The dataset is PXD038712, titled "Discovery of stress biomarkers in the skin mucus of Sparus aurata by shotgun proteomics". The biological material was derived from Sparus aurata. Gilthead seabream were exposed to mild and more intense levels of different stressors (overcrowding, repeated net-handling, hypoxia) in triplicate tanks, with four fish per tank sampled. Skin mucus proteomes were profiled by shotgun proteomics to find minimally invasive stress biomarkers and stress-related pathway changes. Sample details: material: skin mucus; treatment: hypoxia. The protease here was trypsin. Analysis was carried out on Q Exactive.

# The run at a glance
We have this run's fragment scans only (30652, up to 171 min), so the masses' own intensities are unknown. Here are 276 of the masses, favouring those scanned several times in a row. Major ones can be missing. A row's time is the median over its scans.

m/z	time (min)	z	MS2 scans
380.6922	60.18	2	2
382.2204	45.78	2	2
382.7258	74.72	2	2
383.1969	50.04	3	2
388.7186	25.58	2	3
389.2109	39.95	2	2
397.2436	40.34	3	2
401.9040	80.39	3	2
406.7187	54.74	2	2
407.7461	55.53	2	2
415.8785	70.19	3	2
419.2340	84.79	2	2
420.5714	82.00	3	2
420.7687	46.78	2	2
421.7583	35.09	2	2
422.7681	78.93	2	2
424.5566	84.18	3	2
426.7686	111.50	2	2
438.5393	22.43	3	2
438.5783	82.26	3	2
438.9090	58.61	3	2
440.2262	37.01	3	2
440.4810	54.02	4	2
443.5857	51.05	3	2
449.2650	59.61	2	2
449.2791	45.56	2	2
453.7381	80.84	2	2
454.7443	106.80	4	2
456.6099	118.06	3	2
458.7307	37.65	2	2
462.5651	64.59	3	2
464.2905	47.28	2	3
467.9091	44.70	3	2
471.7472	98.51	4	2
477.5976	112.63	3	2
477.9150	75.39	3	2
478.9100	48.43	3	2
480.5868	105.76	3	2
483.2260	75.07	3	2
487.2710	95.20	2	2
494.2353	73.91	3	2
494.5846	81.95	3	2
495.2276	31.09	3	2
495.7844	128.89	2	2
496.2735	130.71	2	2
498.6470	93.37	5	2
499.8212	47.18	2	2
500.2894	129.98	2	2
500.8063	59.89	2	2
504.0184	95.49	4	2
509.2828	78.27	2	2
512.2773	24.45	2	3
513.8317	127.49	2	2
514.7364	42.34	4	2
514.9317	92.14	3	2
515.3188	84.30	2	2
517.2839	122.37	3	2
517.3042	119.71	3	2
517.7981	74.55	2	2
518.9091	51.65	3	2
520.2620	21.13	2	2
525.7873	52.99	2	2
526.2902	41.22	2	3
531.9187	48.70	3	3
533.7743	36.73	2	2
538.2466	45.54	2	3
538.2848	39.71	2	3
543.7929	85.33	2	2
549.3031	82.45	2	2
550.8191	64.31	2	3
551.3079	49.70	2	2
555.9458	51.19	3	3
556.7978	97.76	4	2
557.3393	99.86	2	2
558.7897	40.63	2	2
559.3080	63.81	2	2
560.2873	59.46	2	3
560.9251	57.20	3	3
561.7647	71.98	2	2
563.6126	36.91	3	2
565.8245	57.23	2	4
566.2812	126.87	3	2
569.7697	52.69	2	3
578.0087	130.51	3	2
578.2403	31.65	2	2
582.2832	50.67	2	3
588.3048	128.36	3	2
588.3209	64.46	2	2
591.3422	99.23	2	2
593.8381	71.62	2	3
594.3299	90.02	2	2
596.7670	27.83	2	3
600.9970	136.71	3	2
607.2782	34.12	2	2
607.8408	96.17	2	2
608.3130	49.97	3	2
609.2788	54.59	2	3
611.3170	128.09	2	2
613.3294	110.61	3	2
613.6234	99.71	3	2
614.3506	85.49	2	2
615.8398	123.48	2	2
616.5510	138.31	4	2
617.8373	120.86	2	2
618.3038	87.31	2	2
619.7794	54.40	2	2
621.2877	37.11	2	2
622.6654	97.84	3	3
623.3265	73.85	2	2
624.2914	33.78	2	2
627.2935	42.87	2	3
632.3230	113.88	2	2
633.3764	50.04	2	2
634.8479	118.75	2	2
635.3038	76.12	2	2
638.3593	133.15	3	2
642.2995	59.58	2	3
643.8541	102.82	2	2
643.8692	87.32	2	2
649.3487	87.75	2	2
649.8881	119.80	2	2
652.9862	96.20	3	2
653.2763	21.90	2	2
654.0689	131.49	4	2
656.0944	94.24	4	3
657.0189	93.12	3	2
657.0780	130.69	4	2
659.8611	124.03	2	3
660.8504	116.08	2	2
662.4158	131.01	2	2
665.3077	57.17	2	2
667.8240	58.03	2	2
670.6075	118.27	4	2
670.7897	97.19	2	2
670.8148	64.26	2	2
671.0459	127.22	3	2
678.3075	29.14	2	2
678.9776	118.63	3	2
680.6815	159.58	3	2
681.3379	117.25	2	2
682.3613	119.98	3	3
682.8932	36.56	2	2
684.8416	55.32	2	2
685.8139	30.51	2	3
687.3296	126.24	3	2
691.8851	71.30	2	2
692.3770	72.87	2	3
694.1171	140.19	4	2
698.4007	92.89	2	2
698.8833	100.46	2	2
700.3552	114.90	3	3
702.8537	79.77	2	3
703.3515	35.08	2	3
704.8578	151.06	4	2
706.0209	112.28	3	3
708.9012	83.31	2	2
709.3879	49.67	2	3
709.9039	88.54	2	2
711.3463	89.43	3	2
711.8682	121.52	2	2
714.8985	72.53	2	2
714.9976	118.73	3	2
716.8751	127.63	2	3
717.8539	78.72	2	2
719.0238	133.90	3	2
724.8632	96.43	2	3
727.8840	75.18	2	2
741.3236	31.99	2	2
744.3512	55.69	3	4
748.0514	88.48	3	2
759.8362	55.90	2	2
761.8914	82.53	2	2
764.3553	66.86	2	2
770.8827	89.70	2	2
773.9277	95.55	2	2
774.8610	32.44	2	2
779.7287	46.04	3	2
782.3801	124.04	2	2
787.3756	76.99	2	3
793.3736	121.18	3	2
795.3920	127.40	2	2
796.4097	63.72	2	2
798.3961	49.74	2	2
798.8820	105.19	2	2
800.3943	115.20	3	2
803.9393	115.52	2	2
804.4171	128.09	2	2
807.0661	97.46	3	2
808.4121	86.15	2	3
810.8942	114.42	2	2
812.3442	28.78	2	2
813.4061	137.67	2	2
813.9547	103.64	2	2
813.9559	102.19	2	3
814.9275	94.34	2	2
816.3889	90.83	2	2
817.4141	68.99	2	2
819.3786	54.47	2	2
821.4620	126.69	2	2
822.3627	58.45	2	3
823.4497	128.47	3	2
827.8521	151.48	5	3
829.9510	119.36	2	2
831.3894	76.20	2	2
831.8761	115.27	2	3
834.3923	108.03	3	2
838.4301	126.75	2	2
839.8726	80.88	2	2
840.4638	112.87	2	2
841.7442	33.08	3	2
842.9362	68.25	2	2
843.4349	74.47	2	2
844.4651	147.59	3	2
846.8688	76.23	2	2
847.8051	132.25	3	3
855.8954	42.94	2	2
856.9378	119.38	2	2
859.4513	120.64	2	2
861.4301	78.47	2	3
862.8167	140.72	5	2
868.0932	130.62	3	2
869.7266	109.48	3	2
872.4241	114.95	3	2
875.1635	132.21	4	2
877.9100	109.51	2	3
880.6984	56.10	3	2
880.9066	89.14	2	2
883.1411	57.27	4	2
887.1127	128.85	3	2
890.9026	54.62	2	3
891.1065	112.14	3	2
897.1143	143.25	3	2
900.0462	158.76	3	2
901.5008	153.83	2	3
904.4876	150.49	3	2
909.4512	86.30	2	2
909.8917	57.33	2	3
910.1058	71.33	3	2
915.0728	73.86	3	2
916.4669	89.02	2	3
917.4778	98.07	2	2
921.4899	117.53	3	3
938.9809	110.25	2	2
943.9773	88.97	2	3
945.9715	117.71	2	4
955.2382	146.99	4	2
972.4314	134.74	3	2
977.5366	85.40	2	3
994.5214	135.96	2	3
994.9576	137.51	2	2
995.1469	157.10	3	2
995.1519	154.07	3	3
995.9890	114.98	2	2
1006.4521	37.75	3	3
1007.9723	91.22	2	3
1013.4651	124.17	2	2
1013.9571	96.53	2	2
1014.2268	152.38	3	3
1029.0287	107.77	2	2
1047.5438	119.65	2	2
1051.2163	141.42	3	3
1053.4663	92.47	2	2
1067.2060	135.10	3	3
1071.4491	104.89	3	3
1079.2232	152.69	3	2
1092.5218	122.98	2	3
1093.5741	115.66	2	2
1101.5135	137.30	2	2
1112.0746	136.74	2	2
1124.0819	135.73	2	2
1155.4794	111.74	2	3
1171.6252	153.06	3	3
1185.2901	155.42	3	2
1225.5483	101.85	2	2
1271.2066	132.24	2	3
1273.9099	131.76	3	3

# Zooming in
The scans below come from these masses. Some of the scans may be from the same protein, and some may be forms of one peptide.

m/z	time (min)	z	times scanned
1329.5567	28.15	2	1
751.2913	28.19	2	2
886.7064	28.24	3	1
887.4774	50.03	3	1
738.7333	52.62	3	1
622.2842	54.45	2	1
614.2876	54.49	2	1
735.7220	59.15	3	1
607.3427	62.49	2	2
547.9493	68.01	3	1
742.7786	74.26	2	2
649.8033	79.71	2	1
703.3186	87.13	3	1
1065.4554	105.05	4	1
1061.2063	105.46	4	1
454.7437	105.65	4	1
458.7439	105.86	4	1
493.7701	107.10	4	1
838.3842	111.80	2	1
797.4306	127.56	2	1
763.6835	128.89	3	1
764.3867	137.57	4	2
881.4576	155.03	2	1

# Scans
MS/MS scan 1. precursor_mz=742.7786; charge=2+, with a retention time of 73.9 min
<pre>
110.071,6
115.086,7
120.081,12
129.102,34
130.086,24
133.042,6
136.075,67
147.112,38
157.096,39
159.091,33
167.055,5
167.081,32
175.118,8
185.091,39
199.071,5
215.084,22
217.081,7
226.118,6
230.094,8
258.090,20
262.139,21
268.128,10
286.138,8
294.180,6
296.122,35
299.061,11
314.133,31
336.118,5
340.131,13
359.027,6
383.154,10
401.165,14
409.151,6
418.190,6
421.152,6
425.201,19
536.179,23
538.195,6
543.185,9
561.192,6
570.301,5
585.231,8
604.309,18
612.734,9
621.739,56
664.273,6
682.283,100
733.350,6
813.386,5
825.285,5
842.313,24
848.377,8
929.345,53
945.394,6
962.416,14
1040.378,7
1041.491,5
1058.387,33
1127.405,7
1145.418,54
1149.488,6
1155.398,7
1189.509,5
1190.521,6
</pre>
Candidates:
1. C[Pyro-carbamidomethyl]VPSESC[Carbamidomethyl]PC[Carbamidomethyl]YDK, 0.75
Source protein: VWFD domain-containing protein (A0A671UB16), if the peptide is right
Fragment annotation: 129.102 is y1-H2O | 130.086 is y1-NH3 | 133.042 is imm. C(cam) | 136.075 is imm. Y | 147.112 is y1 | 157.096 is int(PS-CO) | 167.081 is int(PS-H2O) | 185.091 is int(PS) | 199.071 is int(SE-H2O) | 215.084 is a2 | 217.081 is int(SE) | 230.094 is int(C[Carbamidomethyl]P-CO) | 258.090 is int(C[Carbamidomethyl]P) | 262.139 is y2 | 296.122 is int(PSE-H2O) | 314.133 is int(PSE) | 340.131 is b3 | 401.165 is int(PSES) | 409.151 is b4-H2O | 421.152 is int(PC[Carbamidomethyl]Y) | 425.201 is y3 | 536.179 is int(PC[Carbamidomethyl]YD) | 538.195 is b5-H2O | 561.192 is int(PSESC[Carbamidomethyl]) | 585.231 is y4 | 612.734 is y10-H2O++ | 621.739 is y10++ | 664.273 is y5-H2O | 682.283 is y5 | 825.285 is y6-NH3 | 842.313 is y6 | 929.345 is y7 | 1040.378 is y8-H2O | 1058.387 is y8 | 1127.405 is y9-H2O | 1145.418 is y9

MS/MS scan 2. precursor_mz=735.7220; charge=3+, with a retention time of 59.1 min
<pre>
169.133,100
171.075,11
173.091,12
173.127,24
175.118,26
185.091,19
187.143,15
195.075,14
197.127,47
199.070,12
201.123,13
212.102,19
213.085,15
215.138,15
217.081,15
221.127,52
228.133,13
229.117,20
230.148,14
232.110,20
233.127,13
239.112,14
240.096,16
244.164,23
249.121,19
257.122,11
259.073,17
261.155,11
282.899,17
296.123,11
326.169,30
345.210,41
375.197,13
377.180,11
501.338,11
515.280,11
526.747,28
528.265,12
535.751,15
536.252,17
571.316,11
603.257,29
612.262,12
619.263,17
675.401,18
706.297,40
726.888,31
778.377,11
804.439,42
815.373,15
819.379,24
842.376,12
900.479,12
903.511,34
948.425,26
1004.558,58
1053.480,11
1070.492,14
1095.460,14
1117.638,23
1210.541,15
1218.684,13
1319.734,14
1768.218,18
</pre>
Candidates:
1. PVETTASEATTLTVETTKPTK, 0.99
Source protein: VWFD domain-containing protein (A0A671UB16)
Fragment annotation: 169.133 is a2 | 197.127 is b2 | 230.148 is y2-H2O | 326.169 is b3 | 345.210 is y3 | 528.265 is b5 | 675.401 is y6 | 804.439 is y7 | 815.373 is b8 | 903.511 is y8 | 1004.558 is y9 | 1070.492 is b11-H2O | 1117.638 is y10 | 1218.684 is y11 | 1319.734 is y12

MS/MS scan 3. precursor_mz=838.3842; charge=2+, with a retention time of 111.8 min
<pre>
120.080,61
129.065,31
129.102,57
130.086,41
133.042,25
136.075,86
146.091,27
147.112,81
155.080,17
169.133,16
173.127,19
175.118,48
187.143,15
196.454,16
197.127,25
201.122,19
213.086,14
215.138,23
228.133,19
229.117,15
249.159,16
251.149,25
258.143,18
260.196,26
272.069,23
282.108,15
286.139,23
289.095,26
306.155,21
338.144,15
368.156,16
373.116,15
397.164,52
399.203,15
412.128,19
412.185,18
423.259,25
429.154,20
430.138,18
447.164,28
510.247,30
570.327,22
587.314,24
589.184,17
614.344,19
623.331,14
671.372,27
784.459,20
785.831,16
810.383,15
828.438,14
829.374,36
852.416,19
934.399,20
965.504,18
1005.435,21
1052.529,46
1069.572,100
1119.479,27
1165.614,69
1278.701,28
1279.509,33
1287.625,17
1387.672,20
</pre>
Candidates:
1. QC[Carbamidomethyl]TGC[Carbamidomethyl]PGMITFYIK, 0.99
Source protein: Cystathionine gamma-lyase (CTH, A0A671Z3I2)
Fragment annotation: 120.080 is imm. F | 129.102 is y1-H2O | 130.086 is y1-NH3 | 133.042 is imm. C(cam) | 136.075 is imm. Y | 147.112 is y1 | 155.080 is int(PG) | 187.143 is int(IT-CO) | 197.127 is int(IT-H2O) | 215.138 is int(IT) | 260.196 is y2 | 272.069 is b2-NH3 | 289.095 is b2 | 373.116 is b3-NH3 | 399.203 is int(PGMI) | 412.185 is int(TFY) | 423.259 is y3 | 429.154 is b4-H2O | 430.138 is b4-NH3 | 447.164 is b4 | 570.327 is y4 | 589.184 is b5-H2O | 671.372 is y5 | 784.459 is y6 | 829.374 is precursor-H2O++ | 1069.572 is y9 | 1387.672 is y12

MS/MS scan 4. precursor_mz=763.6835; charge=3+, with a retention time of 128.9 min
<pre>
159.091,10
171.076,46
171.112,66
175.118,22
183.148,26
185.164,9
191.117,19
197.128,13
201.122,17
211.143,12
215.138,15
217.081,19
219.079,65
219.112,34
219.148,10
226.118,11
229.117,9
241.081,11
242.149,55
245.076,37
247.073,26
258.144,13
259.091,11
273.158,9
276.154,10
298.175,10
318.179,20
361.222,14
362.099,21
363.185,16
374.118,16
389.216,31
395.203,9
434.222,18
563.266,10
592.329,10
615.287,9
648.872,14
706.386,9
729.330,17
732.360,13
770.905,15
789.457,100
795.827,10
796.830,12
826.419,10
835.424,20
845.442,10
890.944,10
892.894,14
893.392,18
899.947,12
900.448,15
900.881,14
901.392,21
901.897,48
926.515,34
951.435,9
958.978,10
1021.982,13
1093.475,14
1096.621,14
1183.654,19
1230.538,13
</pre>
Candidates:
1. DMDEEEEDLSGLHPGALLYR, 0.99
Source protein: Arf-GAP with coiled-coil, ANK repeat and PH domain-containing protein (ACAP1, A0A671W8P3)
Fragment annotation: 175.118 is y1 | 219.079 is a2 | 226.118 is int(PGA) | 242.149 is int(GAL) | 247.073 is b2 | 258.144 is int(LSG) | 362.099 is b3 | 374.118 is int(DEE) | 395.203 is int(SGLH) | 592.329 is y11++ | 648.872 is y12++ | 706.386 is y13++ | 770.905 is y14++ | 789.457 is y7 | 826.419 is y15-H2O++ | 835.424 is y15++ | 890.944 is y16-H2O++ | 899.947 is y16++ | 900.448 is y16++ 13C | 926.515 is y8 | 1021.982 is y18++ | 1096.621 is y10 | 1183.654 is y11

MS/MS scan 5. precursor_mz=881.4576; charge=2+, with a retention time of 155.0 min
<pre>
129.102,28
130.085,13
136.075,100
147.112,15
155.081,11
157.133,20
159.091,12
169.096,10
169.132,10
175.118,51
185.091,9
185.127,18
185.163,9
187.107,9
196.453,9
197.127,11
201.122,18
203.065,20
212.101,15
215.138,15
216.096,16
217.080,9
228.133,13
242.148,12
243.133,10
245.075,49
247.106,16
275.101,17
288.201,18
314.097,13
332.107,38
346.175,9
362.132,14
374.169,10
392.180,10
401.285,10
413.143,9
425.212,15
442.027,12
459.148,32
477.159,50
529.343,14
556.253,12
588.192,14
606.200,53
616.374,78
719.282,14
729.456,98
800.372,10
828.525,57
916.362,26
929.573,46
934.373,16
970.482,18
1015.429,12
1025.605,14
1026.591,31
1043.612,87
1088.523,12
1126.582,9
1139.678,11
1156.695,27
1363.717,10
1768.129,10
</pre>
Candidates:
1. [Gln->pyro-Glu]-QYSDELNTVISQLLR, 0.99
Source protein: Sorting nexin 4 (SNX4, A0A671Z4G3)
Fragment annotation: 136.075 is imm. Y | 175.118 is y1 | 201.122 is int(TV) | 203.065 is int(SD) | 215.138 is int(EL-CO) | 216.096 is int(NT) | 217.080 is int(DE-CO) | 228.133 is int(LN) | 242.148 is int(QL) | 243.133 is int(EL) | 245.075 is int(DE) | 247.106 is a2 | 275.101 is b2 | 288.201 is y2 | 314.097 is int(SDE-H2O) | 332.107 is int(SDE) | 362.132 is b3 | 401.285 is y3 | 459.148 is b4-H2O | 477.159 is b4 | 529.343 is y4 | 588.192 is b5-H2O | 606.200 is b5 | 616.374 is y5 | 719.282 is b6 | 729.456 is y6 | 828.525 is y7 | 916.362 is b8-H2O | 929.573 is y8 | 934.373 is b8 | 1015.429 is b9-H2O | 1025.605 is y9-H2O | 1026.591 is y9-NH3 | 1043.612 is y9 | 1139.678 is y10-NH3 | 1156.695 is y10
Apparently also in the isolation window: LAVSEVVHQATLDVDEAGATAAAATGVGIMLMSYR, charge 4, m/z 880.20; its peaks: 185.127 is b2 | 425.212 is y3 | 556.253 is y4 | 800.372 is y6 | 970.482 is y8 | 1363.717 is b13

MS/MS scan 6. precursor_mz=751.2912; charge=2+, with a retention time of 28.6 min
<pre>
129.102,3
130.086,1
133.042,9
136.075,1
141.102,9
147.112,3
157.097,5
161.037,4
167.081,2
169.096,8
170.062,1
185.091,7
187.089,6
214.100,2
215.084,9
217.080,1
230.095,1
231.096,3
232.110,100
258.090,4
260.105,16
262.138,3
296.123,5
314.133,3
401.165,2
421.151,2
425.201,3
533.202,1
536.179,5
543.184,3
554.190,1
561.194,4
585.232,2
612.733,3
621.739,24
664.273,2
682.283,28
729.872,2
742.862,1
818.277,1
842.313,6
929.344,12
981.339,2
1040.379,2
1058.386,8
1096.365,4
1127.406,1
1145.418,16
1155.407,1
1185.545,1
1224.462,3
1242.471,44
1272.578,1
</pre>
Candidates:
1. C[Carbamidomethyl]VPSESC[Carbamidomethyl]PC[Carbamidomethyl]YDK, 0.99
Source protein: VWFD domain-containing protein (A0A671UB16)
Fragment annotation: 129.102 is y1-H2O | 130.086 is y1-NH3 | 133.042 is a1 | 136.075 is imm. Y | 147.112 is y1 | 157.097 is int(PS-CO) | 167.081 is int(PS-H2O) | 185.091 is int(PS) | 217.080 is int(SE) | 230.095 is int(C[Carbamidomethyl]P-CO) | 232.110 is a2 | 258.090 is int(C[Carbamidomethyl]P) | 260.105 is b2 | 262.138 is y2 | 296.123 is int(PSE-H2O) | 314.133 is int(PSE) | 401.165 is int(PSES) | 421.151 is int(PC[Carbamidomethyl]Y) | 425.201 is y3 | 536.179 is int(PC[Carbamidomethyl]YD) | 561.194 is int(PSESC[Carbamidomethyl]) | 585.232 is y4 | 612.733 is y10-H2O++ | 621.739 is y10++ | 664.273 is y5-H2O | 682.283 is y5 | 842.313 is y6 | 929.344 is y7 | 1040.379 is y8-H2O | 1058.386 is y8 | 1127.406 is y9-H2O | 1145.418 is y9 | 1224.462 is y10-H2O | 1242.471 is y10

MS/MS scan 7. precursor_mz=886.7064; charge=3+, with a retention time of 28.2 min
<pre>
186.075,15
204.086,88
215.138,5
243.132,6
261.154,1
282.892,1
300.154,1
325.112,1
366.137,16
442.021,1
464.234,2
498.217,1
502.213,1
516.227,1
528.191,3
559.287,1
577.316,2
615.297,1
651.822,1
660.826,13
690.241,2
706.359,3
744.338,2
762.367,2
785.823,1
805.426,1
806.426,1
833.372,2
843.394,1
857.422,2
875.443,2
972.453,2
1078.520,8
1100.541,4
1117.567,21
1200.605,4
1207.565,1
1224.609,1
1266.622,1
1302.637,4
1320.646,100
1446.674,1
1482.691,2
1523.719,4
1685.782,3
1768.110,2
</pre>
Candidates:
1. LEGSEVELN[Glycan:HexNAc2Hex7]K, 0.90
Source protein: VWFD domain-containing protein (A0A671UB16)
Fragment annotation: 186.075 is ox HexNAc-H2O | 204.086 is ox HexNAc | 215.138 is a2 | 243.132 is b2 | 261.154 is y2 | 300.154 is b3 | 366.137 is ox HexHexNAc | 498.217 is b5-H2O | 516.227 is b5 | 528.191 is ox Hex2HexNAc | 559.287 is Y0++ | 615.297 is b6 | 660.826 is Y1++ | 744.338 is b7 | 762.367 is Y2++ | 843.394 is Y3++ | 857.422 is b8 | 875.443 is y8 | 1117.567 is Y0 | 1320.646 is Y1 | 1523.719 is Y2 | 1685.782 is Y3

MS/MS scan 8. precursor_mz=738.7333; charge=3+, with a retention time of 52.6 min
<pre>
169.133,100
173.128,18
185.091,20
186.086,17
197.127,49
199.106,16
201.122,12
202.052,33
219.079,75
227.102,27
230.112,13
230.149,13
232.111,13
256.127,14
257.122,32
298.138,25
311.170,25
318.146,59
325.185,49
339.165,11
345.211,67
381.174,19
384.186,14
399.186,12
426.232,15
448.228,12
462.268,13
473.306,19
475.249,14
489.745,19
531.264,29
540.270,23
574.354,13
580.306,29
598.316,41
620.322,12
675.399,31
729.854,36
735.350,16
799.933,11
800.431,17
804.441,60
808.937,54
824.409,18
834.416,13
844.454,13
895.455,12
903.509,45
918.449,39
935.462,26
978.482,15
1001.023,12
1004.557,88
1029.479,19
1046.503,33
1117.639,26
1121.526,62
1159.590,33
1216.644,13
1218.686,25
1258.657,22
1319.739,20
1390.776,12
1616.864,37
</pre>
Candidates:
1. PVQTTAPEATTLTVETTKPTK, 0.99
Source protein: VWFD domain-containing protein (A0A671UB16)
Fragment annotation: 169.133 is a2 | 173.128 is int(TV-CO) | 197.127 is b2 | 199.106 is int(PT) | 201.122 is int(TV) | 227.102 is int(PE) | 230.112 is int(QT) | 230.149 is y2-H2O | 298.138 is int(APE) | 325.185 is b3 | 345.211 is y3 | 399.186 is int(TAPE) | 426.232 is b4 | 473.306 is y4 | 574.354 is y5 | 580.306 is b6-H2O | 598.316 is b6 | 675.399 is y6 | 799.933 is y15-H2O++ | 800.431 is y15-H2O++ 13C | 804.441 is y7 | 808.937 is y15++ | 824.409 is b8 | 844.454 is y16++ | 895.455 is b9 | 903.509 is y8 | 978.482 is b10-H2O | 1001.023 is y19-NH3++ | 1004.557 is y9 | 1117.639 is y10 | 1218.686 is y11 | 1319.739 is y12 | 1390.776 is y13 | 1616.864 is y15

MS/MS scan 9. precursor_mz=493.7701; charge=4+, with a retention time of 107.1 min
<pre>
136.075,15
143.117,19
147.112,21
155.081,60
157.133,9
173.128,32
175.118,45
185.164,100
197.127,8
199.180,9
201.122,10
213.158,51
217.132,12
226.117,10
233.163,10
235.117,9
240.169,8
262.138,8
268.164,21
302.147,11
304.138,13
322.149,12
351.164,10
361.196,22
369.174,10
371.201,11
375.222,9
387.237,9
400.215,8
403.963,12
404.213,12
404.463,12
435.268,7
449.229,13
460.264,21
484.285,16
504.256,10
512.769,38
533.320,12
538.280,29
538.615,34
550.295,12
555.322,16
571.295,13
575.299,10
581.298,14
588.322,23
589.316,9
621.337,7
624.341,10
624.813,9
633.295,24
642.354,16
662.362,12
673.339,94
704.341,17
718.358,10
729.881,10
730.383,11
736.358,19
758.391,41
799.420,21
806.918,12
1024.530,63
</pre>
Candidates:
1. VIFPGLPSHPQHEVMKR, 0.99
Source protein: Cystathionine gamma-lyase (CTH, A0A671Z3I2)
Fragment annotation: 155.081 is int(PG) | 175.118 is y1 | 185.164 is a2 | 213.158 is b2 | 226.117 is int(PQ) | 235.117 is int(HP) | 268.164 is int(PGL) | 302.147 is int(FPG) | 304.138 is int(PSH-H2O) | 322.149 is int(PSH) | 400.215 is y6++ | 403.963 is y14++++ | 404.213 is y14++++ 13C | 404.463 is y14++++ 13C2 | 449.229 is y11+++ | 504.256 is y8-NH3++ | 512.769 is y8++ | 533.320 is y4 | 538.280 is y14+++ | 538.615 is y14+++ 13C | 581.298 is y9++ | 624.813 is y10++ | 662.362 is y5 | 673.339 is y11++ | 729.881 is y12++ | 730.383 is y12++ 13C | 758.391 is y13++ | 799.420 is y6 | 806.918 is y14++ | 1024.530 is y8

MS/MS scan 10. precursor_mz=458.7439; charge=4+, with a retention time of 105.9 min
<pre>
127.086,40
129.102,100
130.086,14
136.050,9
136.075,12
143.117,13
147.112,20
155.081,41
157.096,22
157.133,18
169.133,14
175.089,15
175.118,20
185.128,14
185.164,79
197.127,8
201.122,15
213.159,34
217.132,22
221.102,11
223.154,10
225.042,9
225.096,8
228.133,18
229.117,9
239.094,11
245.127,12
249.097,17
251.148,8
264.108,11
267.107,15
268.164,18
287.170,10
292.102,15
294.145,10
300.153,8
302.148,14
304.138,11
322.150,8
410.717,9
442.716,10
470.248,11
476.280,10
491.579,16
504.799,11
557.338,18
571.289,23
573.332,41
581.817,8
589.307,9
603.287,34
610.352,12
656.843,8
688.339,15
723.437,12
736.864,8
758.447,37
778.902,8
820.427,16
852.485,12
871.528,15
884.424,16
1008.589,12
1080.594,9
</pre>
Relative to scan 9, the neutral mass is about 140.10 Da lighter. Shared peaks include scan 9's b2. Moved by the same mass, divided by the ion's charge: that scan's y8 to 884.424 (y7 here), y8++ to 442.716 (y7++ here), y11++ to 603.287 (y10++ here), y13++ to 688.339 (y12++ here), y14++ to 736.864 (y13++ here).
Candidates:
1. VIFPGLPSHPQHEVM[Oxidation]K, 0.90
Source protein: Cystathionine gamma-lyase (CTH, A0A671Z3I2)
Fragment annotation: 129.102 is y1-H2O | 130.086 is y1-NH3 | 147.112 is y1 | 185.164 is a2 | 213.159 is b2 | 268.164 is int(PGL) | 294.145 is y2 | 302.148 is int(FPG) | 304.138 is int(PSH-H2O) | 322.150 is int(PSH) | 410.717 is y7-CH4SO++ | 442.716 is y7++ | 491.579 is y13+++ | 571.289 is y10-CH4SO++ | 589.307 is int(PGLPSH) | 603.287 is y10++ | 688.339 is y12++ | 736.864 is y13++ | 820.427 is y7-CH4SO | 884.424 is y7

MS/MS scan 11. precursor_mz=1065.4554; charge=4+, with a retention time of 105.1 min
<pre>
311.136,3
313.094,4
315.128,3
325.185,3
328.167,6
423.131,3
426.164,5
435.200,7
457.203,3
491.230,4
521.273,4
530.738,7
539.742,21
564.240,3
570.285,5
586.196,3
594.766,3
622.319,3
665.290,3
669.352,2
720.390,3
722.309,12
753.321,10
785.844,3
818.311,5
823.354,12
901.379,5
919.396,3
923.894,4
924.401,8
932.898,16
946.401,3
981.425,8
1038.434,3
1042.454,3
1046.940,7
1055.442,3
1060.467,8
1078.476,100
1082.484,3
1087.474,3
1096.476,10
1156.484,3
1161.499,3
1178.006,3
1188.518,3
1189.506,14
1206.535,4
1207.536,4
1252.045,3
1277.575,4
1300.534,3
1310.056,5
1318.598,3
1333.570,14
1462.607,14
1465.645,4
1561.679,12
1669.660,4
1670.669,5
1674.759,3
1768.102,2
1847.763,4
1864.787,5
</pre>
Candidates:
1. QGALSC[Carbamidomethyl]SGGTKPSSPSC[Carbamidomethyl]MAPM[Oxidation]VYFDC[Carbamidomethyl]STAQPGTTGTEC[Carbamidomethyl]QK picked at isotope +1, 0.85
Source protein: VWFD domain-containing protein (A0A671UB16)
Fragment annotation: 311.136 is int(YF) | 423.131 is int(FDC[Carbamidomethyl]) | 426.164 is int(YFD) | 435.200 is y3 | 530.738 is y10-H2O++ | 539.742 is y10++ | 564.240 is y4 | 586.196 is int(YFDC[Carbamidomethyl]) | 594.766 is y11-H2O++ | 665.290 is y5 | 722.309 is y6 | 823.354 is y7 | 901.379 is b10-H2O | 919.396 is b10 | 923.894 is b19-H2O++ | 924.401 is y8 | 932.898 is b19++ | 981.425 is y9 | 1060.467 is y10-H2O | 1078.476 is y10 | 1188.518 is y11-H2O | 1189.506 is y11-NH3 | 1206.535 is y11 | 1207.536 is y11 13C | 1277.575 is y12 | 1318.598 is b14 | 1465.645 is y14 | 1847.763 is b36++ | 1864.787 is b19

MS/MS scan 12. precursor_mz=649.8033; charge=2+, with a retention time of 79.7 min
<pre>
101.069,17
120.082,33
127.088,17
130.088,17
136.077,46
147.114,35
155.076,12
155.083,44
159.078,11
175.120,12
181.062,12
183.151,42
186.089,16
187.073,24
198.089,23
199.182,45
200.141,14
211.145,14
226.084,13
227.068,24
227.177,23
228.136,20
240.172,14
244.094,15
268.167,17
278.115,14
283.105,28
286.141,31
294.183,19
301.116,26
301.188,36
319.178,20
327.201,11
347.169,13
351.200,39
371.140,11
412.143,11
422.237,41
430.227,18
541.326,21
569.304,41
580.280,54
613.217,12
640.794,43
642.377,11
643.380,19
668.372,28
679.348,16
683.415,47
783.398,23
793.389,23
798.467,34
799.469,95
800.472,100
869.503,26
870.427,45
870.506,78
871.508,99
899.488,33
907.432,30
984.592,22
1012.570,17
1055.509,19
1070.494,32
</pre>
Candidates:
1. QDGQSDVFAGFK, 0.99
Source protein: Cystathionine gamma-lyase (CTH, A0A671Z3I2)
Fragment annotation: 101.069 is a1 | 120.082 is imm. F | 130.088 is y1-NH3 | 147.114 is y1 | 226.084 is b2-H2O | 227.068 is b2-NH3 | 244.094 is b2 | 283.105 is b3-H2O | 294.183 is y2 | 301.116 is b3 | 351.200 is y3 | 412.143 is b4-NH3 | 422.237 is y4 | 569.304 is y5 | 613.217 is b6-H2O | 640.794 is precursor-H2O++ | 668.372 is y6 | 783.398 is y7 | 870.427 is y8 | 1055.509 is y10

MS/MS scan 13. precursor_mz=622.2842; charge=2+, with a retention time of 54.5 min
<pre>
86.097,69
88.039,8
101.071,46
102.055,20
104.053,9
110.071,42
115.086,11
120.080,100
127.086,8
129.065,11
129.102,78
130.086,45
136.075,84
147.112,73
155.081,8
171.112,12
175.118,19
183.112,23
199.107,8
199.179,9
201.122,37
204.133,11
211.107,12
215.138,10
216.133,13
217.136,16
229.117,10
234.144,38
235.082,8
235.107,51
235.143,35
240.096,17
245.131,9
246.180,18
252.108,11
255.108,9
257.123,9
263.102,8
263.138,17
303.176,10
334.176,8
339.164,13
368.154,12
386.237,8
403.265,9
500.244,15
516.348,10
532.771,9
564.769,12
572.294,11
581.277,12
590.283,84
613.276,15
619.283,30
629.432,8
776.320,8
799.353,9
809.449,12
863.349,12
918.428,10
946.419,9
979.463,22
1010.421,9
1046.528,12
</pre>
Candidates:
1. DRLDM[Oxidation]ESFSK, 0.99
Source protein: VWFD domain-containing protein (A0A671UB16)
Fragment annotation: 86.097 is imm. L/I | 88.039 is a1 | 102.055 is imm. E | 104.053 is imm. M | 120.080 is imm. F | 129.102 is y1-H2O | 130.086 is y1-NH3 | 147.112 is y1 | 216.133 is y2-H2O | 234.144 is y2 | 255.108 is b2-NH3 | 500.244 is b4 | 532.771 is y9-CH4SO++ | 564.769 is y9++ | 590.283 is precursor-CH4SO++ | 613.276 is precursor-H2O++ | 776.320 is b6 | 799.353 is b7-CH4SO | 863.349 is b7 | 946.419 is b8-CH4SO | 1010.421 is b8

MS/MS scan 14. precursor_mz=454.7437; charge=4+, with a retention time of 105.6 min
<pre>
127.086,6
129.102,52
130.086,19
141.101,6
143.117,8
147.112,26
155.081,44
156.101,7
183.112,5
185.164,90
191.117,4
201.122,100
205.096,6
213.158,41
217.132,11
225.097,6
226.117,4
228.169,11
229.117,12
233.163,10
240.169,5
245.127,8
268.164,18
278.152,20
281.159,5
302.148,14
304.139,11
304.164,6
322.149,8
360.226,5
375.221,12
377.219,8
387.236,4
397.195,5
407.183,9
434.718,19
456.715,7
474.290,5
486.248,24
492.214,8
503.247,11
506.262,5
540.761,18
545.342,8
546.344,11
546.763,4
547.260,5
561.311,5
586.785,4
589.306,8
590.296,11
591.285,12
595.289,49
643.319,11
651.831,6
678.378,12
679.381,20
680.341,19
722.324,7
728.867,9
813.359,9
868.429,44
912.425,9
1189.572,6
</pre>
Compared with scan 10, this peptide measures about 16.00 Da lighter. Recurring here: scan 10's b2 and y1. Shifted by that mass, divided by the ion's charge: scan 10's y2 to 278.152, y7 to 868.429, y7++ to 434.718, y10++ to 595.289, y12++ to 680.341.
Candidates:
1. VIFPGLPSHPQHEVMK, 0.99
Source protein: Cystathionine gamma-lyase (CTH, A0A671Z3I2)
Fragment annotation: 127.086 is int(PG-CO) | 129.102 is y1-H2O | 130.086 is y1-NH3 | 147.112 is y1 | 155.081 is int(PG) | 185.164 is a2 | 201.122 is int(EV-CO) | 213.158 is b2 | 217.132 is int(FP-CO) | 225.097 is int(SH) | 226.117 is int(PQ) | 229.117 is int(EV) | 245.127 is int(FP) | 268.164 is int(PGL) | 278.152 is y2 | 302.148 is int(FPG) | 304.139 is int(PSH-H2O) | 322.149 is int(PSH) | 360.226 is b3 | 377.219 is y3 | 397.195 is y10+++ | 434.718 is y7++ | 486.248 is y13+++ | 492.214 is int(PQHE) | 503.247 is y8++ | 506.262 is y4 | 546.763 is y9++ | 547.260 is int(PSHPQ) | 589.306 is int(PGLPSH) | 591.285 is int(PQHEV) | 595.289 is y10++ | 643.319 is y5 | 651.831 is y11++ | 680.341 is y12++ | 722.324 is int(PQHEVM) | 728.867 is y13++ | 868.429 is y7 | 1189.572 is y10

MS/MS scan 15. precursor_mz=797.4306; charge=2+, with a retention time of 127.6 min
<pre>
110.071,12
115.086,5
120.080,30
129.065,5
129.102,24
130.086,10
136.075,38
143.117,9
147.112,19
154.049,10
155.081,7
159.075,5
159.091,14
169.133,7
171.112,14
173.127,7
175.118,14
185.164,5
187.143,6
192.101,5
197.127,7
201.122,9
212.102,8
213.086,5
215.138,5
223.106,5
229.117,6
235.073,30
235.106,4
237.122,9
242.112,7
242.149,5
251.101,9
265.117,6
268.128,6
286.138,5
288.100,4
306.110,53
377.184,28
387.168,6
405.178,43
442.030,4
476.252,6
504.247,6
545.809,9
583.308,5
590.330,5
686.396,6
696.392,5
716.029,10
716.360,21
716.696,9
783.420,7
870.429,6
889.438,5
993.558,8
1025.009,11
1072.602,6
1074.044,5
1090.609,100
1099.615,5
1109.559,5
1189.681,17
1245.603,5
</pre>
Candidates:
1. SM[Oxidation]AVVPPISLSTTFK, 0.99
Source protein: Cystathionine gamma-lyase (CTH, A0A671Z3I2)
Fragment annotation: 120.080 is imm. F | 129.102 is y1-H2O | 130.086 is y1-NH3 | 143.117 is int(AV-CO) | 147.112 is y1 | 169.133 is int(VP-CO) | 171.112 is int(AV) | 173.127 is int(IS-CO) | 197.127 is int(VP) | 201.122 is int(IS) | 235.073 is b2 | 242.112 is b3-CH4SO | 288.100 is b3-H2O | 306.110 is b3 | 377.184 is a4 | 387.168 is b4-H2O | 405.178 is b4 | 476.252 is a5 | 504.247 is b5 | 545.809 is y10++ | 583.308 is y5 | 696.392 is y6 | 783.420 is y7 | 993.558 is y9 | 1072.602 is y10-H2O | 1090.609 is y10 | 1189.681 is y11

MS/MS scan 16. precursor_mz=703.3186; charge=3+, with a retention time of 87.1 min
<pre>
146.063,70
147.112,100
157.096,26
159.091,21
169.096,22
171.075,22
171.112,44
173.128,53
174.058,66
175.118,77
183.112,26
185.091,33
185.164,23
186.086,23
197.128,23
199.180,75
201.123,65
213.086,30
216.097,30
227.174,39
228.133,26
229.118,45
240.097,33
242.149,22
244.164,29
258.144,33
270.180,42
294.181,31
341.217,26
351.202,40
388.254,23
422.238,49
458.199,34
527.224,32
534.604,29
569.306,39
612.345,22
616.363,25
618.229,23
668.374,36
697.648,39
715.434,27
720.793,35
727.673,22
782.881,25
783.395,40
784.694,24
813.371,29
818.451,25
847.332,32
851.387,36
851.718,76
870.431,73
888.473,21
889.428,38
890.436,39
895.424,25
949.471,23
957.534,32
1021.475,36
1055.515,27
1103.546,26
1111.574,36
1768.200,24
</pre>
Relative to scan 12, this peptide measures about 809.34 Da heavier. The peaks in common include scan 12's y2, y3, y4, y5, y6, y7, y8 and y10.
Candidates:
1. [Acetyl]-MEQNHKQDGQSDVFAGFK, 0.99
Source protein: Cystathionine gamma-lyase (CTH, A0A671Z3I2)
Fragment annotation: 146.063 is a1 | 147.112 is y1 | 174.058 is b1 | 294.181 is y2 | 351.202 is y3 | 422.238 is y4 | 527.224 is b8++ | 569.306 is y5 | 668.374 is y6 | 697.648 is precursor-NH3+++ | 720.793 is b12++ | 783.395 is y7 | 870.431 is y8 | 1055.515 is y10

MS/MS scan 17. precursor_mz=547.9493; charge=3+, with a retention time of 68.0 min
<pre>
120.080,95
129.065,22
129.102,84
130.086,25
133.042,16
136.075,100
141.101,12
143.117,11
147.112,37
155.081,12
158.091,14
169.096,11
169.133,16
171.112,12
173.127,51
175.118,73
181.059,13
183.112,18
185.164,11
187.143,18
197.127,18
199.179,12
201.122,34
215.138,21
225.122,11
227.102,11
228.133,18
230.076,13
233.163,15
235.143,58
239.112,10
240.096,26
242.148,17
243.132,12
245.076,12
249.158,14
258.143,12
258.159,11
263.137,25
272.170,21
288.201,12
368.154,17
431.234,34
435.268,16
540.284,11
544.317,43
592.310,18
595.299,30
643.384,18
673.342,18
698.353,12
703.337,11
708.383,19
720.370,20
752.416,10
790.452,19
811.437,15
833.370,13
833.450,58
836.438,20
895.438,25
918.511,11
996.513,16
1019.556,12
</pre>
Candidates:
1. LNEEHTQFVLNAAR, 0.99
Source protein: Arf-GAP with coiled-coil, ANK repeat and PH domain-containing protein (ACAP1, A0A671W8P3)
Fragment annotation: 120.080 is imm. F | 158.091 is y1-NH3 | 175.118 is y1 | 228.133 is b2 | 368.154 is int(EHT) | 431.234 is y4 | 544.317 is y5 | 643.384 is y6 | 790.452 is y7 | 918.511 is y8 | 1019.556 is y9

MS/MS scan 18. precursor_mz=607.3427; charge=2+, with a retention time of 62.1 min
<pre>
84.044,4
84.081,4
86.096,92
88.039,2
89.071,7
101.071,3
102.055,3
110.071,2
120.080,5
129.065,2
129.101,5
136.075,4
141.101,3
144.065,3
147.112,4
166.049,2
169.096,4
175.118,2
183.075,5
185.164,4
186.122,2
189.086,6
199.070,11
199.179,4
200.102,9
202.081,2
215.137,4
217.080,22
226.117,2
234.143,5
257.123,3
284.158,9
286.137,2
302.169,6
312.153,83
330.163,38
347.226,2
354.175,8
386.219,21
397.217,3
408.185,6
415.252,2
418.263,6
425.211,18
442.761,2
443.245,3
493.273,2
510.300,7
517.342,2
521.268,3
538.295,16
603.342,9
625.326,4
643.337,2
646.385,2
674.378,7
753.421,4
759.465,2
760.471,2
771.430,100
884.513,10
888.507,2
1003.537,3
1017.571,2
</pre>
Candidates:
1. DTIIPAGQAISK, 0.99
Source protein: VWFD domain-containing protein (A0A671UB16)
Fragment annotation: 84.044 is imm. Q-NH3 | 84.081 is imm. K-NH3 | 86.096 is imm. L/I | 88.039 is a1 | 101.071 is imm. Q | 129.065 is int(AG) | 129.101 is y1-H2O | 141.101 is int(PA-CO) | 147.112 is y1 | 169.096 is int(PA) | 189.086 is a2 | 199.070 is b2-H2O | 200.102 is int(QA) | 215.137 is int(TI) | 217.080 is b2 | 226.117 is int(PAG) | 234.143 is y2 | 257.123 is int(AGQ) | 302.169 is a3 | 312.153 is b3-H2O | 330.163 is b3 | 347.226 is y3 | 354.175 is int(PAGQ) | 386.219 is y8++ | 415.252 is a4 | 418.263 is y4 | 425.211 is int(PAGQA) | 442.761 is y9++ | 443.245 is b4 | 538.295 is int(PAGQAI) | 603.342 is y6 | 674.378 is y7 | 753.421 is y8-H2O | 771.430 is y8 | 884.513 is y9

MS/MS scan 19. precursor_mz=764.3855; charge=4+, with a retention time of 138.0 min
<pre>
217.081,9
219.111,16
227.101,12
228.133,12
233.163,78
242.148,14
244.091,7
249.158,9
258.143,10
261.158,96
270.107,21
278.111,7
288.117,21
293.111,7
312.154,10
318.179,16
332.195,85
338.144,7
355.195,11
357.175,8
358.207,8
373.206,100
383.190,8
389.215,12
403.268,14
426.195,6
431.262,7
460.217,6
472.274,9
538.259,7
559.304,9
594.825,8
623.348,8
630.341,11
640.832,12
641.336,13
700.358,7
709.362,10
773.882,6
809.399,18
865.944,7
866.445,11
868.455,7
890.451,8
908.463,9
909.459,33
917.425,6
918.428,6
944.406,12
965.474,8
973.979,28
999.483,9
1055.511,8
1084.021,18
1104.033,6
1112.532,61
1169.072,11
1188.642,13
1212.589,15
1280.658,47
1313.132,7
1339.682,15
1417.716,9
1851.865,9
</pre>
Candidates:
1. IFAVAESLGGYESLAEHPAIMTHASVPEK, 0.99
Source protein: Cystathionine gamma-lyase (CTH, A0A671Z3I2)
Fragment annotation: 217.081 is int(ES) | 219.111 is int(FA) | 227.101 is int(PE) | 228.133 is int(LGG) | 233.163 is a2 | 242.148 is int(AVA) | 258.143 is y2-H2O | 261.158 is b2 | 270.107 is int(AES-H2O) | 278.111 is int(GGY) | 288.117 is int(AES) | 293.111 is int(YE) | 318.179 is int(FAV) | 332.195 is b3 | 338.144 is int(AEH) | 355.195 is y3-H2O | 373.206 is y3 | 389.215 is int(FAVA) | 403.268 is a4 | 431.262 is b4 | 472.274 is y4 | 559.304 is y5 | 630.341 is y6 | 640.832 is y12++ | 641.336 is y12++ 13C | 700.358 is b7-H2O | 709.362 is y13++ | 773.882 is y14++ | 809.399 is y15++ | 865.944 is y16++ | 866.445 is y16++ 13C | 868.455 is y8 | 909.459 is y17++ | 965.474 is y18-NH3++ | 973.979 is y18++ | 999.483 is y9 | 1055.511 is y19++ | 1084.021 is y20++ | 1112.532 is y21++ | 1169.072 is y22++ | 1212.589 is y23++ | 1280.658 is y12 | 1417.716 is y13

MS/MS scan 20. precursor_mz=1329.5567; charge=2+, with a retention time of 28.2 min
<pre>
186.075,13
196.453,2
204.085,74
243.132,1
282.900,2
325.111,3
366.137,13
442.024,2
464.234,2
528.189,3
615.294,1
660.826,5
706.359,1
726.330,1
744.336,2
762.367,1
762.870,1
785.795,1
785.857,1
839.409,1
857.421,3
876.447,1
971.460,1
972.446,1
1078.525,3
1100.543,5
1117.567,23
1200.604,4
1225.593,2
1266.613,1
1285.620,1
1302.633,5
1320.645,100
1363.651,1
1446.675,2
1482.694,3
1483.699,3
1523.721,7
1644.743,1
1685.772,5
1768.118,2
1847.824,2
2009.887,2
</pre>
Candidates:
1. LEGSEVELN[Glycan:HexNAc2Hex7]K, 0.90
Source protein: VWFD domain-containing protein (A0A671UB16)
Fragment annotation: 186.075 is ox HexNAc-H2O | 204.085 is ox HexNAc | 243.132 is b2 | 366.137 is ox HexHexNAc | 528.189 is ox Hex2HexNAc | 615.294 is b6 | 660.826 is Y1++ | 726.330 is b7-H2O | 744.336 is b7 | 762.367 is Y2++ | 762.870 is Y2++ 13C | 839.409 is b8-H2O | 857.421 is b8 | 971.460 is b9 | 1117.567 is Y0 | 1320.645 is Y1 | 1523.721 is Y2 | 1685.772 is Y3 | 1847.824 is Y4 | 2009.887 is Y5

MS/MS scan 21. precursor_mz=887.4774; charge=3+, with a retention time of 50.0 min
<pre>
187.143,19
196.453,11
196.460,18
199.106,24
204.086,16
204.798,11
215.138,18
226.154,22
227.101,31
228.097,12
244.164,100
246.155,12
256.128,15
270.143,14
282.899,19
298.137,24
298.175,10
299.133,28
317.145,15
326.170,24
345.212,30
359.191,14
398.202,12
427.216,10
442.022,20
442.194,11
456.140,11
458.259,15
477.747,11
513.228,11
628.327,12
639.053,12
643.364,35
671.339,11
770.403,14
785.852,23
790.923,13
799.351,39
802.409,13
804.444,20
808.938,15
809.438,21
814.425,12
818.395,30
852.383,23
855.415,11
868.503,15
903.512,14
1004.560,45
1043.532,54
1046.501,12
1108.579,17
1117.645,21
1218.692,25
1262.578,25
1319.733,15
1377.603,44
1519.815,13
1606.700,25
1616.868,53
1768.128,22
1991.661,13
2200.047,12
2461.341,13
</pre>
Candidates:
1. GSTAKPVQ[Deamidated]TTAPEATTLTVETTKPTK picked at isotope +1, 0.90
Source protein: VWFD domain-containing protein (A0A671UB16)
Fragment annotation: 228.097 is b3-H2O | 270.143 is int(TAP) | 298.137 is int(APE) | 299.133 is b4-H2O | 317.145 is b4 | 326.170 is int(PVQ[Deamidated]) | 345.212 is y3 | 427.216 is int(PVQ[Deamidated]T) | 477.747 is b10-H2O++ | 770.403 is b8 | 804.444 is y7 | 808.938 is y15++ | 809.438 is y15++ 13C | 903.512 is y8 | 1004.560 is y9 | 1043.532 is b11 | 1117.645 is y10 | 1218.692 is y11 | 1319.733 is y12 | 1519.815 is y14 | 1616.868 is y15

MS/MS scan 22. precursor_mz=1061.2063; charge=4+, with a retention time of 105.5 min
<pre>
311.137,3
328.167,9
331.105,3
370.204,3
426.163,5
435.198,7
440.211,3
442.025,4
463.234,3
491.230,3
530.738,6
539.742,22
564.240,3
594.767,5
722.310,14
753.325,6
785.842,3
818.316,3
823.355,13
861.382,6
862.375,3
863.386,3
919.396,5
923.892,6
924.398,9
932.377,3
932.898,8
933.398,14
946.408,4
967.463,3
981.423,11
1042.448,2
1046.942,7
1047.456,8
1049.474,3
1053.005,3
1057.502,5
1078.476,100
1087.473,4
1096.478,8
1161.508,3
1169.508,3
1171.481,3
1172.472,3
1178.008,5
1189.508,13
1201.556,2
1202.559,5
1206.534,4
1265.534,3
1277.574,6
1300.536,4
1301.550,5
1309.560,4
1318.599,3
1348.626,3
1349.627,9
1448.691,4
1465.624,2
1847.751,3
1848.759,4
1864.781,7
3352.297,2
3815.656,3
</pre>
Candidates:
1. QGALSC[Carbamidomethyl]SGGTKPSSPSC[Carbamidomethyl]MAPMVYFDC[Carbamidomethyl]STAQPGTTGTEC[Carbamidomethyl]QK, 0.90
Source protein: VWFD domain-containing protein (A0A671UB16)
Fragment annotation: 311.137 is int(YF) | 328.167 is int(PMV) | 370.204 is b4 | 426.163 is int(YFD) | 435.198 is y3 | 440.211 is b5-NH3 | 491.230 is int(PMVY) | 530.738 is y10-H2O++ | 539.742 is y10++ | 564.240 is y4 | 594.767 is y11-H2O++ | 722.310 is y6 | 753.325 is int(PMVYFD) | 823.355 is y7 | 919.396 is b10 | 923.892 is b19-H2O++ | 924.398 is y8 | 932.898 is b19++ | 933.398 is b19++ 13C | 981.423 is y9 | 1046.942 is b21++ | 1078.476 is y10 | 1087.473 is b22-H2O++ | 1096.478 is b22++ | 1178.008 is b23++ | 1189.508 is y21++ | 1206.534 is y11 | 1277.574 is y12 | 1300.536 is b25-NH3++ | 1318.599 is b14 | 1847.751 is b19-NH3 | 1848.759 is b19-NH3 13C | 1864.781 is b19

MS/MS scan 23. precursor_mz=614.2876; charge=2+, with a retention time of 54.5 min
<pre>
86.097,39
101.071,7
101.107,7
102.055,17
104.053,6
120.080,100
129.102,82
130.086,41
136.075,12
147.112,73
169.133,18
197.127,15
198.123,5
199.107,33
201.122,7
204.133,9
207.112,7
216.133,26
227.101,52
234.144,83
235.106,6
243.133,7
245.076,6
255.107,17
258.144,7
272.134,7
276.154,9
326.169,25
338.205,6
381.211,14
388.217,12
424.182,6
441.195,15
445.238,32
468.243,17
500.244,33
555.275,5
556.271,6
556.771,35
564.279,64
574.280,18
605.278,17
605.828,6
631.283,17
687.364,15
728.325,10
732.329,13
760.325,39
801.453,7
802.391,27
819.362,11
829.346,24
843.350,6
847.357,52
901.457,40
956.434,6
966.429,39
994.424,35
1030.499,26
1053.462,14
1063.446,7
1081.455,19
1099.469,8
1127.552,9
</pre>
Compared with scan 13, this peptide measures about 15.99 Da lighter. Shared peaks include that scan's b4, y1 and y2. Shifted by that mass, divided by the ion's charge: that scan's b6 to 760.325, b7 to 847.357, b8 to 994.424, y9++ to 556.771.
Candidates:
1. DRLDMESFSK, 0.99
Source protein: VWFD domain-containing protein (A0A671UB16)
Fragment annotation: 86.097 is imm. L/I | 101.107 is imm. K | 102.055 is imm. E | 104.053 is imm. M | 120.080 is imm. F | 129.102 is y1-H2O | 130.086 is y1-NH3 | 147.112 is y1 | 207.112 is int(SF-CO) | 216.133 is y2-H2O | 234.144 is y2 | 235.106 is int(SF) | 255.107 is b2-NH3 | 272.134 is b2 | 381.211 is y3 | 424.182 is b7++ | 468.243 is y4 | 500.244 is b4 | 556.771 is y9++ | 605.278 is precursor-H2O++ | 631.283 is b5 | 728.325 is y6 | 732.329 is a6 | 760.325 is b6 | 819.362 is a7 | 829.346 is b7-H2O | 843.350 is y7 | 847.357 is b7 | 956.434 is y8 | 966.429 is a8 | 994.424 is b8 | 1053.462 is a9 | 1063.446 is b9-H2O | 1081.455 is b9

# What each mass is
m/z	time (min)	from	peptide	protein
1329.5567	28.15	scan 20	LEGSEVELN[Glycan:HexNAc2Hex7]K	VWFD domain-containing protein (A0A671UB16)
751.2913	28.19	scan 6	C[Carbamidomethyl]VPSESC[Carbamidomethyl]PC[Carbamidomethyl]YDK	VWFD domain-containing protein (A0A671UB16)
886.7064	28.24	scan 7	LEGSEVELN[Glycan:HexNAc2Hex7]K	VWFD domain-containing protein (A0A671UB16)
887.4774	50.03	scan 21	GSTAKPVQ[Deamidated]TTAPEATTLTVETTKPTK picked at isotope +1	VWFD domain-containing protein (A0A671UB16)
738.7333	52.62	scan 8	PVQTTAPEATTLTVETTKPTK	VWFD domain-containing protein (A0A671UB16)
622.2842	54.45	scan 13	DRLDM[Oxidation]ESFSK	VWFD domain-containing protein (A0A671UB16)
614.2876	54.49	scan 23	DRLDMESFSK	VWFD domain-containing protein (A0A671UB16)
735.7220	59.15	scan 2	PVETTASEATTLTVETTKPTK	VWFD domain-containing protein (A0A671UB16)
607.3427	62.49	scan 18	DTIIPAGQAISK	VWFD domain-containing protein (A0A671UB16)
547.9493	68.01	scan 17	LNEEHTQFVLNAAR	ACAP1
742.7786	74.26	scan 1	C[Pyro-carbamidomethyl]VPSESC[Carbamidomethyl]PC[Carbamidomethyl]YDK (uncertain)	VWFD domain-containing protein (A0A671UB16), if the peptide is right
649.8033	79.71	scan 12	QDGQSDVFAGFK	CTH
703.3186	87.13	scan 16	[Acetyl]-MEQNHKQDGQSDVFAGFK	CTH
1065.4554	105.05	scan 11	QGALSC[Carbamidomethyl]SGGTKPSSPSC[Carbamidomethyl]MAPM[Oxidation]VYFDC[Carbamidomethyl]STAQPGTTGTEC[Carbamidomethyl]QK picked at isotope +1	VWFD domain-containing protein (A0A671UB16)
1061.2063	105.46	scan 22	QGALSC[Carbamidomethyl]SGGTKPSSPSC[Carbamidomethyl]MAPMVYFDC[Carbamidomethyl]STAQPGTTGTEC[Carbamidomethyl]QK	VWFD domain-containing protein (A0A671UB16)
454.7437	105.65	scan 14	VIFPGLPSHPQHEVMK	CTH
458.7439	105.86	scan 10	VIFPGLPSHPQHEVM[Oxidation]K	CTH
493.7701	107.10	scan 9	VIFPGLPSHPQHEVMKR	CTH
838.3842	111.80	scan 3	QC[Carbamidomethyl]TGC[Carbamidomethyl]PGMITFYIK	CTH
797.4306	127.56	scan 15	SM[Oxidation]AVVPPISLSTTFK	CTH
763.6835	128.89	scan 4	DMDEEEEDLSGLHPGALLYR	ACAP1
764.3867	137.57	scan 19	IFAVAESLGGYESLAEHPAIMTHASVPEK	CTH
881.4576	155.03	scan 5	[Gln->pyro-Glu]-QYSDELNTVISQLLR	SNX4

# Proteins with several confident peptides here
- Scans 2, 6, 7, 8, 11, 13, 18, 20, 21, 22 and 23: 8 peptides of VWFD domain-containing protein (A0A671UB16). These scans cover residues 94-103, 180-189, 636-659, 668-707, 1339-1359 and 1413-1438 of its 1468 residues. Scan 1 may belong here too.
- Scans 3, 9, 10, 12, 14, 15, 16 and 19: 7 peptides of Cystathionine gamma-lyase (CTH, A0A671Z3I2). These scans cover residues 1-18, 40-54, 296-326 and 341-369 of its 461 residues.
- Scans 4 and 17: 2 peptides of Arf-GAP with coiled-coil, ANK repeat and PH domain-containing protein (ACAP1, A0A671W8P3). These scans cover residues 220-233 and 583-602 of its 778 residues.